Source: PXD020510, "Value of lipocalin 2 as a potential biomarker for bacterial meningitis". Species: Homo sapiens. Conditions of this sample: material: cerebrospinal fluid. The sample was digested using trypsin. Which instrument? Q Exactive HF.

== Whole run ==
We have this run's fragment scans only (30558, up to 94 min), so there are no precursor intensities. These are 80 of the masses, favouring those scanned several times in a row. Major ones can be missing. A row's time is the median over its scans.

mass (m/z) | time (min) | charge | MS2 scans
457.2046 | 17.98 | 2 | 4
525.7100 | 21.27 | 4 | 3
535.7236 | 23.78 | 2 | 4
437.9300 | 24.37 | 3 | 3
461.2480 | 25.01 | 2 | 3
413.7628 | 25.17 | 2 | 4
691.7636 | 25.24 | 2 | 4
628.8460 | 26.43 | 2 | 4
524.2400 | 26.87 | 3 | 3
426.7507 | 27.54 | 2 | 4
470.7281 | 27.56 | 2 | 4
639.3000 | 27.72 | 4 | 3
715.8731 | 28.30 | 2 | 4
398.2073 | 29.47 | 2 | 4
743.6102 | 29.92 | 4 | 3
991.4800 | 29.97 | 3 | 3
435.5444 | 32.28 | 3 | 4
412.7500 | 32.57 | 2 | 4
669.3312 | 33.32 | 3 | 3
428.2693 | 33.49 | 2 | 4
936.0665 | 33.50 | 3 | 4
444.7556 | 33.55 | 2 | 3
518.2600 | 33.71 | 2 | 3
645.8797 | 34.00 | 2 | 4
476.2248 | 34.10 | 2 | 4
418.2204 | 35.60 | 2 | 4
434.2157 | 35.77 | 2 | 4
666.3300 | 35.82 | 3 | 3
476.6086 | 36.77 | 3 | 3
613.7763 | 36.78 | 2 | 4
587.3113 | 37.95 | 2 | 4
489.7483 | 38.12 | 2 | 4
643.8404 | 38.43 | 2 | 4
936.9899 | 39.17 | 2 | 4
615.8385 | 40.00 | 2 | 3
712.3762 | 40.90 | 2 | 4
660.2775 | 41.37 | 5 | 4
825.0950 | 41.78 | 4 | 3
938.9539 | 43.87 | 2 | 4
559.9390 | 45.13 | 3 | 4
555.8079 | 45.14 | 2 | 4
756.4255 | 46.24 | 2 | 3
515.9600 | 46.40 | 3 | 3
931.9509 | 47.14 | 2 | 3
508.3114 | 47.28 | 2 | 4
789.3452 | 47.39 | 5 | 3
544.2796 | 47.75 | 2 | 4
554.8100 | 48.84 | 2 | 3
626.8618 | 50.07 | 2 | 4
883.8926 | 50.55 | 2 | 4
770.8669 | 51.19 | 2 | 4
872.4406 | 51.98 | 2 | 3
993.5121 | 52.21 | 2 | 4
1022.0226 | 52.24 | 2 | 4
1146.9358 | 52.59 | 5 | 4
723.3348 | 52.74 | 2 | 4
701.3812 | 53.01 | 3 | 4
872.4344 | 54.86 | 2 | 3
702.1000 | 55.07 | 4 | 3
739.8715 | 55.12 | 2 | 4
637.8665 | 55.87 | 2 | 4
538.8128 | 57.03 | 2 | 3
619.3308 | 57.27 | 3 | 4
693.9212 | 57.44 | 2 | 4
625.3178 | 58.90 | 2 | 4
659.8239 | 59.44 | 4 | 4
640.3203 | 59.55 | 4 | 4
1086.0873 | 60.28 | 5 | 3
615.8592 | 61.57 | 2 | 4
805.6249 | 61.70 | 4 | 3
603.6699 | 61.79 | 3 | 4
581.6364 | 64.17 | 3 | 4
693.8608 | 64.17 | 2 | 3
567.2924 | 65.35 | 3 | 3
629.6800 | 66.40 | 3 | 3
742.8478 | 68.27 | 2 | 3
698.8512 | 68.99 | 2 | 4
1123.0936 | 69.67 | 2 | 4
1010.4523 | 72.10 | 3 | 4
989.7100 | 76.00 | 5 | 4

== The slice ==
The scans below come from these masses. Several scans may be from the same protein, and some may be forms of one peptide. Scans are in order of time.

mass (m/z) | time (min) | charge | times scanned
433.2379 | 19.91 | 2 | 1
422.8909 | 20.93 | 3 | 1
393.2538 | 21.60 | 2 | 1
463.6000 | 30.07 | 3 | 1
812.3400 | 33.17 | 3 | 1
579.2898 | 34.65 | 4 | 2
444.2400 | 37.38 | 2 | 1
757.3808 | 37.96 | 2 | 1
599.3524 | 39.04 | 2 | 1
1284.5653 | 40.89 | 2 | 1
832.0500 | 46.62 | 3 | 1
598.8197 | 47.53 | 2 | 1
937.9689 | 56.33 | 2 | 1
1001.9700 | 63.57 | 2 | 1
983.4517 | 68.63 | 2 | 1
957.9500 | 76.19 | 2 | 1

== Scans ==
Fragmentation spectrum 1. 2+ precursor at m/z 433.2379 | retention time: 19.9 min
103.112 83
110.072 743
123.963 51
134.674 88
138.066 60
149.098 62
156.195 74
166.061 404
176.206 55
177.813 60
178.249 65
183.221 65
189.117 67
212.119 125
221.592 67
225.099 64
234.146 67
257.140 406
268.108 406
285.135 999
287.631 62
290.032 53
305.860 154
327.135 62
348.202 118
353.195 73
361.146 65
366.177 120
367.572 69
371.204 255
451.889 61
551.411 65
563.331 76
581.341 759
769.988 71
Ion assignments: {"y2": 234.146, "y3": 371.204, "y5": 581.341, "b2": 285.135, "y3-H2O": 353.195, "y5-H2O": 563.331, "a2": 257.140, "int. HS": 225.099, "int. HPL": 348.202, "immonium H": 110.072}
Assignment: FHPLHSK
Estimated confidence: 75%
Also possible: something unlisted (confidence 25%)
Source protein: Insulin-like growth factor-binding protein 3 (IGFBP3, P17936), if the peptide is right

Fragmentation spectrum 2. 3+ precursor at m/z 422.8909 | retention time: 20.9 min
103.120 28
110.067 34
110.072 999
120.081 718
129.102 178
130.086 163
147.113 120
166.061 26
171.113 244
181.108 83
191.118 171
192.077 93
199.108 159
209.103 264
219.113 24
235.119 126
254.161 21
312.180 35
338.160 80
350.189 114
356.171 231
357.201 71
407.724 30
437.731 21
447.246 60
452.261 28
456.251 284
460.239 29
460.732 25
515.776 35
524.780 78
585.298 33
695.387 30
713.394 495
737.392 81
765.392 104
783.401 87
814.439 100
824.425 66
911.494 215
Ion assignments: {"y1": 147.113, "y4": 460.239, "y6": 713.394, "y6++": 357.201, "y7": 814.439, "y7++": 407.724, "y8": 911.494, "y8++": 456.251, "y9++": 524.780, "y9+++": 350.189, "b2": 219.113, "b3": 356.171, "y1-H2O": 129.102, "y1-NH3": 130.086, "y6-H2O": 695.387, "y8-H2O++": 447.246, "y9-H2O++": 515.776, "b3-H2O": 338.160, "a2": 191.118, "int. PT-CO": 171.113, "int. AH-CO": 181.108, "int. PT": 199.108, "int. AH": 209.103, "int. HP": 235.119, "int. PR": 254.161, "int. PTPR": 452.261, "immonium H": 110.072, "immonium F": 120.081}
Assignment: FAHPTPRPSEK
Estimated confidence: 99%
Also possible: -
Source protein: Adenosine deaminase 2 (ADA2, Q9NZK5)

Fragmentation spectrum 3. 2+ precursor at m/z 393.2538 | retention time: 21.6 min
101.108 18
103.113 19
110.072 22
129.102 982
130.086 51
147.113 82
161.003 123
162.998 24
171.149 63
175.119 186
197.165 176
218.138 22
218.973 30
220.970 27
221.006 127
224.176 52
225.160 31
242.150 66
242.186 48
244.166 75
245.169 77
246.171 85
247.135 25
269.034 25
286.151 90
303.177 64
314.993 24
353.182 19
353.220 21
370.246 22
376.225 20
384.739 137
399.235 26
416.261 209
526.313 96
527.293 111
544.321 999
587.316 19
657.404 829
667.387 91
Ion assignments: {"y1": 175.119, "y2": 303.177, "y3": 416.261, "y5": 544.321, "b2": 242.186, "b4": 370.246, "y2-NH3": 286.151, "y3-NH3": 399.235, "y5-NH3": 527.293, "b2-H2O": 224.176, "b2-NH3": 225.160, "b4-NH3": 353.220, "precursor-NH3++": 384.739, "int. GAI": 242.150, "immonium K": 101.108}
Assignment: LKGAIQR
Estimated confidence: 55%
Also possible: something unlisted (confidence 45%)

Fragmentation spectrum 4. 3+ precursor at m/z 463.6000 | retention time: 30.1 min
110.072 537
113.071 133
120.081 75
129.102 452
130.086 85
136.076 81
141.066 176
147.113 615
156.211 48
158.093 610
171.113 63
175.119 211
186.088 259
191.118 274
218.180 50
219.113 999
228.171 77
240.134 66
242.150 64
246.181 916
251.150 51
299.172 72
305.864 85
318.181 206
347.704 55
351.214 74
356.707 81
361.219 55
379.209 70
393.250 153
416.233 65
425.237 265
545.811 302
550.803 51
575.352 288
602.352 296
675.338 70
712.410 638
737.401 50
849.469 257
Ion assignments: {"y1": 175.119, "y3": 361.219, "y5": 575.352, "y6": 712.410, "y6++": 356.707, "y7": 849.469, "y7++": 425.237, "y10++": 545.811, "y11++": 602.352, "b2": 186.088, "b3": 299.172, "y6-H2O++": 347.704, "y7-H2O++": 416.233, "a2": 158.093, "int. LG": 171.113, "int. ALG": 242.150, "int. IH": 251.150, "int. GAIH": 379.209, "immonium H": 110.072}
Assignment: NALGAIHHTISVR
Estimated confidence: 90%
Also possible: -
Source protein: Neuronal cell adhesion molecule (NRCAM, Q92823)

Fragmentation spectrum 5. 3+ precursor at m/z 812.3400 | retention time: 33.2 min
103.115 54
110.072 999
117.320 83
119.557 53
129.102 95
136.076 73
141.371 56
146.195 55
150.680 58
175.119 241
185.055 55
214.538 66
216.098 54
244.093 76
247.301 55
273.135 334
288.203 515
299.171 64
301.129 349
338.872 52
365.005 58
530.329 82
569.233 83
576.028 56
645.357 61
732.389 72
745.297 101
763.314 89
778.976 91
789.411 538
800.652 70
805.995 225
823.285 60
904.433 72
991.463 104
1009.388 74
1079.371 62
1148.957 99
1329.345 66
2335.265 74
Ion assignments: {"y1": 175.119, "y2": 288.203, "y4": 530.329, "y5": 645.357, "y6": 732.389, "y7": 789.411, "y8": 904.433, "y9": 991.463, "b2": 301.129, "a2": 273.135, "int. NE-CO": 216.098, "int. NE": 244.093, "immonium H": 110.072, "immonium Y": 136.076}
Assignment: HYCNHNEDAGVTCSDGSDLELR
Estimated confidence: 90%
Also possible: -
Source protein: Scavenger receptor cysteine-rich type 1 protein M130 (CD163, Q86VB7)

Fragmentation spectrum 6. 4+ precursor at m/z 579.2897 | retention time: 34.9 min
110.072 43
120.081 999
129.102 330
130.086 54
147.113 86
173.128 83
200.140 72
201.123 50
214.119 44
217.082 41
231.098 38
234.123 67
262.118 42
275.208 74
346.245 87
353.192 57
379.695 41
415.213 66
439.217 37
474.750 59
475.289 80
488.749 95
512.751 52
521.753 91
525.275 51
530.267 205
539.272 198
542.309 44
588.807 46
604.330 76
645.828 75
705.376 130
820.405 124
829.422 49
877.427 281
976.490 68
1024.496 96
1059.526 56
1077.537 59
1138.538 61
Ion assignments: {"y1": 147.113, "y2": 275.208, "y3": 346.245, "y4": 475.289, "y5": 604.330, "y6": 705.376, "y6++": 353.192, "y7": 820.405, "y8": 877.427, "y8++": 439.217, "y9": 1024.496, "y9++": 512.751, "y10": 1138.538, "b4": 542.309, "b6++": 379.695, "b7": 829.422, "b7++": 415.213, "b8": 976.490, "b8++": 488.749, "b9": 1077.537, "b9++": 539.272, "b10++": 588.807, "b11++": 645.828, "y1-H2O": 129.102, "y1-NH3": 130.086, "b9-H2O": 1059.526, "b9-H2O++": 530.267, "int. TV-CO": 173.128, "int. AK": 200.140, "int. TV": 201.123, "int. VN": 214.119, "int. SE": 217.082, "int. TE": 231.098, "int. NF-CO": 234.123, "int. NF": 262.118, "immonium H": 110.072, "immonium F": 120.081}
Assignment: KLYHSEAFTVNFGDTEEAKK
Estimated confidence: 99%
Also possible: -
Source protein: Alpha-1-antitrypsin (SERPINA1, P01009)

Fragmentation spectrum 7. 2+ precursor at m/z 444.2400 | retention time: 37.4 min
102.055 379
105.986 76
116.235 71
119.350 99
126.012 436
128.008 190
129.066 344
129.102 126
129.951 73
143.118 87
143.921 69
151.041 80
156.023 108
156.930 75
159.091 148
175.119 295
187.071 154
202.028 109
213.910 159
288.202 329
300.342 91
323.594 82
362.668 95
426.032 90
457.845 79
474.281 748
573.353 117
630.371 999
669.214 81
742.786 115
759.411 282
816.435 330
Ion assignments: {"y1": 175.119, "y2": 288.202, "y5": 630.371, "y6": 759.411, "immonium E": 102.055}
Assignment: QEREGLR
Estimated confidence: 25%
Also possible: AGEARN[+0.9840]LR (confidence 15%); AGEAR[+0.9840]NLR (confidence 15%); AGELDRAR (confidence 5%); something unlisted (confidence 40%)

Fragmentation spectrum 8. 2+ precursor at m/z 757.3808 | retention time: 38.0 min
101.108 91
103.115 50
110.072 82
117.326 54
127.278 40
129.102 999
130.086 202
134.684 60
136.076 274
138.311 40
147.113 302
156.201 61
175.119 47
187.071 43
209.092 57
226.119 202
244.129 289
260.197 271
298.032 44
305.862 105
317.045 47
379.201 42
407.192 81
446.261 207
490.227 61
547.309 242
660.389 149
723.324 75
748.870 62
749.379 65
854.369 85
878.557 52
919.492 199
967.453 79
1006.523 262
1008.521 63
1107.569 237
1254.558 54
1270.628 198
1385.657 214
Ion assignments: {"y1": 147.113, "y2": 260.197, "y4": 446.261, "y5": 547.309, "y6": 660.389, "y9": 919.492, "y10": 1006.523, "y11": 1107.569, "y12": 1270.628, "y13": 1385.657, "b2": 244.129, "b3": 407.192, "b7": 723.324, "b8": 854.369, "b9": 967.453, "b12": 1254.558, "y1-H2O": 129.102, "y1-NH3": 130.086, "b2-H2O": 226.119, "b4-H2O": 490.227, "a1": 101.108, "a3": 379.201, "precursor-NH3++": 748.870, "int. GE": 187.071, "immonium Y": 136.076}
Assignment: KDYTSGAMLTGELK
Estimated confidence: 99%
Also possible: -
Source protein: Tryptophan--tRNA ligase, cytoplasmic (WARS1, P23381)

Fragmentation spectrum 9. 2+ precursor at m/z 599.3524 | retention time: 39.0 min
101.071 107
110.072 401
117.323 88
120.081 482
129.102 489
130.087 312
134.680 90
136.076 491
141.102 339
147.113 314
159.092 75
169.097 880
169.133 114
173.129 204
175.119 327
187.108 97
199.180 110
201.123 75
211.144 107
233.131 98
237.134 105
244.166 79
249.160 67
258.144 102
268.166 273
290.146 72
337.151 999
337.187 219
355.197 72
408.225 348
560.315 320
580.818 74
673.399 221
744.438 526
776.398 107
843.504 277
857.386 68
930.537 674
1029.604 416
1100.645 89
Ion assignments: {"y1": 175.119, "y5": 560.315, "y6": 673.399, "y7": 744.438, "y8": 843.504, "y9": 930.537, "y10": 1029.604, "y11": 1100.645, "b2": 169.097, "b3": 268.166, "b4": 355.197, "b4-H2O": 337.187, "a2": 141.102, "int. TV-CO": 173.129, "int. VS": 187.108, "int. TV": 201.123, "int. AVS": 258.144, "immonium Q": 101.071}
Assignment: PAVSVALGQTVR
Estimated confidence: 99%
Also possible: -
Source protein: Immunoglobulin lambda variable 3-19 (IGLV3-19, P01714)

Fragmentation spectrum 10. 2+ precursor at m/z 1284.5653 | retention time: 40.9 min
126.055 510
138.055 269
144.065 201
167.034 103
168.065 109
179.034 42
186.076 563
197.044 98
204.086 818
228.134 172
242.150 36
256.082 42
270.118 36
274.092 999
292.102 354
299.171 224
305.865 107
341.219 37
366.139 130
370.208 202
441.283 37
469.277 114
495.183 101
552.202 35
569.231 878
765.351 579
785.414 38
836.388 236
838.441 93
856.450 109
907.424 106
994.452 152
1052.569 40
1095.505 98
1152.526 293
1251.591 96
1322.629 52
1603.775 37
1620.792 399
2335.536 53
Ion assignments: {"y2": 270.118, "y5": 569.231, "y7": 765.351, "y8": 836.388, "y9": 907.424, "y10": 994.452, "y11": 1095.505, "y12": 1152.526, "y13": 1251.591, "y14": 1322.629, "b2": 228.134, "b3": 299.171, "b4": 370.208, "b5": 469.277, "b9": 785.414, "b10": 856.450, "b12": 1052.569, "y5-NH3": 552.202, "b10-H2O": 838.441, "a5": 441.283, "HexNAc fragment": 138.055, "HexNAc fragment": 144.065, "HexNAc-2H2O": 168.065, "HexNAc-H2O": 186.076, "HexNAc": 204.086, "NeuAc-H2O": 274.092, "NeuAc": 292.102, "HexHexNAc": 366.139, "Y0": 1620.792, "int. AAV": 242.150}
Assignment: VQAAVGTSAAPVPSDNH plus O-linked sugar of composition HexNAc1Hex1NeuAc2 (+947.323 Da), site not determined
Estimated confidence: 90%
Also possible: -
Source protein: Apolipoprotein E (APOE, P02649)

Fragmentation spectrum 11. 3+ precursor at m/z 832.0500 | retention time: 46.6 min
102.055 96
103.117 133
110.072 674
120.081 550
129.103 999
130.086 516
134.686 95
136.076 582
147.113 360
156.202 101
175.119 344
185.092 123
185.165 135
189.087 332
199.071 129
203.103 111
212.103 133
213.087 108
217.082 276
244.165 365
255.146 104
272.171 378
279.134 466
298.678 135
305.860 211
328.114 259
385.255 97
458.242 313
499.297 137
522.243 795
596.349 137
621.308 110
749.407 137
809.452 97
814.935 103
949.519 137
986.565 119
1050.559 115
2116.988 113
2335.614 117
Ion assignments: {"y1": 147.113, "y4": 522.243, "y5": 621.308, "y6": 749.407, "y8": 949.519, "y9": 1050.559, "y14++": 814.935, "b2": 217.082, "y1-H2O": 129.103, "y1-NH3": 130.086, "y4-CH4SO": 458.242, "y9-CH4SO": 986.565, "b2-H2O": 199.071, "b3-H2O": 328.114, "a2": 189.087, "int. TT-H2O": 185.092, "int. TT": 203.103, "immonium E": 102.055, "immonium H": 110.072, "immonium F": 120.081}
Assignment: DTEEEDFHVDQVTTVKVPMM[+15.9949]K
Estimated confidence: 15%
Also possible: DTEEEDFHVDQVTTVKVPM[+15.9949]MK (confidence 15%); DTEEEDFHVDQVTTVKVP[+15.9949]MMK (confidence 5%); something unlisted (confidence 65%)
Source protein: Alpha-1-antitrypsin (SERPINA1, P01009), if the peptide is right

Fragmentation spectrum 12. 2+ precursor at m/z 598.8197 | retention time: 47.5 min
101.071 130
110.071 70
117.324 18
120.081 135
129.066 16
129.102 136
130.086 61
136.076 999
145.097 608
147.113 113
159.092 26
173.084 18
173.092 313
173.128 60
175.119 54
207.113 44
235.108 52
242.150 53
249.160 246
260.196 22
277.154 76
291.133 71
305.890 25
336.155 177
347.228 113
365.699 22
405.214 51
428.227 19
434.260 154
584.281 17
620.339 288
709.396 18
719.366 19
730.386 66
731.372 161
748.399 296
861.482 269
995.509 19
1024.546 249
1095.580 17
Ion assignments: {"y1": 147.113, "y2": 260.196, "y3": 347.228, "y4": 434.260, "y5": 620.339, "y6": 748.399, "y7": 861.482, "y8": 1024.546, "y9": 1095.580, "b2": 173.092, "b3": 336.155, "y1-H2O": 129.102, "y1-NH3": 130.086, "y6-H2O": 730.386, "y6-NH3": 731.372, "y6-H2O++": 365.699, "a2": 145.097, "int. AY-CO": 207.113, "int. AY": 235.108, "int. LQ": 242.150, "int. YL-CO": 249.160, "int. YL": 277.154, "int. YLQ": 405.214, "int. LQW": 428.227, "immonium Q": 101.071, "immonium Y": 136.076, "immonium W": 159.092}
Assignment: TAYLQWSSLK
Estimated confidence: 99%
Also possible: -
Source protein: Immunoglobulin heavy variable 5-51 (IGHV5-51, A0A0C4DH38) (or a close relative)

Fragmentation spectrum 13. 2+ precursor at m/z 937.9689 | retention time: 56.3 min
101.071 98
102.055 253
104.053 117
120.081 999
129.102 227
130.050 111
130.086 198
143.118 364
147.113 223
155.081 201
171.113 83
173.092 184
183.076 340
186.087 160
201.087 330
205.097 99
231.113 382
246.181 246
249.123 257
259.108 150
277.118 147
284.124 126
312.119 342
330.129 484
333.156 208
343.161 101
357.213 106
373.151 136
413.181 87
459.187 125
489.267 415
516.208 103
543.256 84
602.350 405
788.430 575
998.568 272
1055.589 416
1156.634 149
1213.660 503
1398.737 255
Ion assignments: {"y1": 147.113, "y2": 246.181, "y4": 489.267, "y5": 602.350, "y6": 788.430, "y8": 998.568, "y9": 1055.589, "y10": 1156.634, "y11": 1213.660, "y13": 1398.737, "b2": 201.087, "b3": 330.129, "y1-H2O": 129.102, "y1-NH3": 130.086, "y3-H2O": 357.213, "b2-H2O": 183.076, "b3-H2O": 312.119, "b4-H2O": 459.187, "b5-H2O": 516.208, "a1": 102.055, "a2": 173.092, "int. GP": 155.081, "int. GQ": 186.087, "int. FG": 205.097, "int. EF-CO": 249.123, "int. EF-H2O": 259.108, "int. EF": 277.118, "int. FGQ": 333.156, "int. NEV": 343.161, "int. WLNE": 543.256, "immonium Q": 101.071, "immonium F": 120.081}
Assignment: EAEFGQGTGPIWLNEVK
Estimated confidence: 99%
Also possible: -
Source protein: Scavenger receptor cysteine-rich type 1 protein M130 (CD163, Q86VB7)

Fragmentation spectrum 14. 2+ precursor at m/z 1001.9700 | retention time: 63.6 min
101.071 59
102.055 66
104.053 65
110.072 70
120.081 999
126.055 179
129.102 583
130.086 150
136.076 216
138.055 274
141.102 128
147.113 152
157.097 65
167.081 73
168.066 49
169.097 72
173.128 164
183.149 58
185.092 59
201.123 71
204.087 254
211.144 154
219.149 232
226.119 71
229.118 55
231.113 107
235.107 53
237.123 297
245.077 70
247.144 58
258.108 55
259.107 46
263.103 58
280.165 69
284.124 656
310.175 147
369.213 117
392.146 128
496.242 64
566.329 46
Ion assignments: no assignments
Assignment: unidentified

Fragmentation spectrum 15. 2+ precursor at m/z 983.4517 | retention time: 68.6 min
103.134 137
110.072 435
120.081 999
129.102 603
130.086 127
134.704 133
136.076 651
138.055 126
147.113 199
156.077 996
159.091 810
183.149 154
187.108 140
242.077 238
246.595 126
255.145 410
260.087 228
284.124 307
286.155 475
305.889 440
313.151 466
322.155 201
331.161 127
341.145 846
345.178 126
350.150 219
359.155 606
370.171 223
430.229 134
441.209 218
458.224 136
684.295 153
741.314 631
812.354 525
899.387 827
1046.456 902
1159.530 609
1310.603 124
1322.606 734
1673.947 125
Ion assignments: {"y1": 156.077, "y2": 255.145, "y3": 370.171, "y4": 441.209, "y6": 684.295, "y7": 741.314, "y8": 812.354, "y9": 899.387, "y10": 1046.456, "y11": 1159.530, "y12": 1322.606, "b3": 260.087, "b4": 359.155, "b5": 458.224, "b3-H2O": 242.077, "b4-H2O": 341.145, "a4": 331.161, "a5": 430.229, "int. SV": 187.108, "int. VW": 286.155, "int. WY-CO": 322.155, "int. WY": 350.150, "immonium H": 110.072, "immonium F": 120.081, "immonium Y": 136.076, "immonium W": 159.091}
Assignment: GDSVVWYLFSAGNEADVH
Estimated confidence: 99%
Also possible: -
Source protein: Ceruloplasmin (CP, P00450)

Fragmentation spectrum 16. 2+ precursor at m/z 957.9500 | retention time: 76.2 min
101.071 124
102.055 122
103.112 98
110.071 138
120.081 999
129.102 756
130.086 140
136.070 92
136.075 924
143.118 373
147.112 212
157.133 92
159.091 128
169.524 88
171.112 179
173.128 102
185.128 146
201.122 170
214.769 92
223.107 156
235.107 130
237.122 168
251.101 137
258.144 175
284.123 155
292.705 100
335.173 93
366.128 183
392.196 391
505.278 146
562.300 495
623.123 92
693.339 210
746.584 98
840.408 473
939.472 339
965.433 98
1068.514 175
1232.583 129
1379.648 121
Ion assignments: {"y1": 147.112, "y3": 335.173, "y4": 392.196, "y5": 505.278, "y6": 562.300, "y7": 693.339, "y8": 840.408, "y9": 939.472, "y10": 1068.514, "b2": 171.112, "b3": 258.144, "y1-H2O": 129.102, "y1-NH3": 130.086, "a2": 143.118, "int. LS-CO": 173.128, "int. LS": 201.122, "int. SY-CO": 223.107, "int. SY": 251.101, "int. SYD": 366.128, "immonium E": 102.055, "immonium F": 120.081, "immonium Y": 136.075}
Assignment: GLSYDFYEVFMGIGGMK via the M+1 peak
Estimated confidence: 99%
Also possible: -
Source protein: Adenosine deaminase 2 (ADA2, Q9NZK5)

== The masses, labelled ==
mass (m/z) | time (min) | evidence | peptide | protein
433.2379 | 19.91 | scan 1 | FHPLHSK (uncertain) | IGFBP3, if the peptide is right
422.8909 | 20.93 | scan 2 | FAHPTPRPSEK | ADA2
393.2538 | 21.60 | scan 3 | LKGAIQR (uncertain) | -
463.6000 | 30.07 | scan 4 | NALGAIHHTISVR | NRCAM
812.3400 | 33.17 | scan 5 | HYCNHNEDAGVTCSDGSDLELR | CD163
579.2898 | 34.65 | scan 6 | KLYHSEAFTVNFGDTEEAKK | SERPINA1
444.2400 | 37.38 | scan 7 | QEREGLR (only a guess) | -
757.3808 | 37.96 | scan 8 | KDYTSGAMLTGELK | WARS1
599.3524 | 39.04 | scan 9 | PAVSVALGQTVR | IGLV3-19
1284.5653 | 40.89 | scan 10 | VQAAVGTSAAPVPSDNH + O-linked sugar of composition HexNAc1Hex1NeuAc2 (+947.323 Da) (site open) | APOE
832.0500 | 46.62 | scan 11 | DTEEEDFHVDQVTTVKVPMM[+15.9949]K (only a guess) | SERPINA1, if the peptide is right
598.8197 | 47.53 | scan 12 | TAYLQWSSLK | IGHV5-51 (or a close relative)
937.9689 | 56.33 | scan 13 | EAEFGQGTGPIWLNEVK | CD163
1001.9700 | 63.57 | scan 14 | unlabelled | -
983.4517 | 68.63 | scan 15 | GDSVVWYLFSAGNEADVH | CP
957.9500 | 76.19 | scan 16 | GLSYDFYEVFMGIGGMK via the M+1 peak | ADA2

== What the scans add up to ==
- Scans 2 and 16: 2 peptides of Adenosine deaminase 2 (ADA2, Q9NZK5). These scans cover residues 148-158 and 450-466 of its 511 residues.
- Scans 5 and 13: 2 peptides of Scavenger receptor cysteine-rich type 1 protein M130 (CD163, Q86VB7). These scans cover residues 353-374 and 981-997 of its 1156 residues.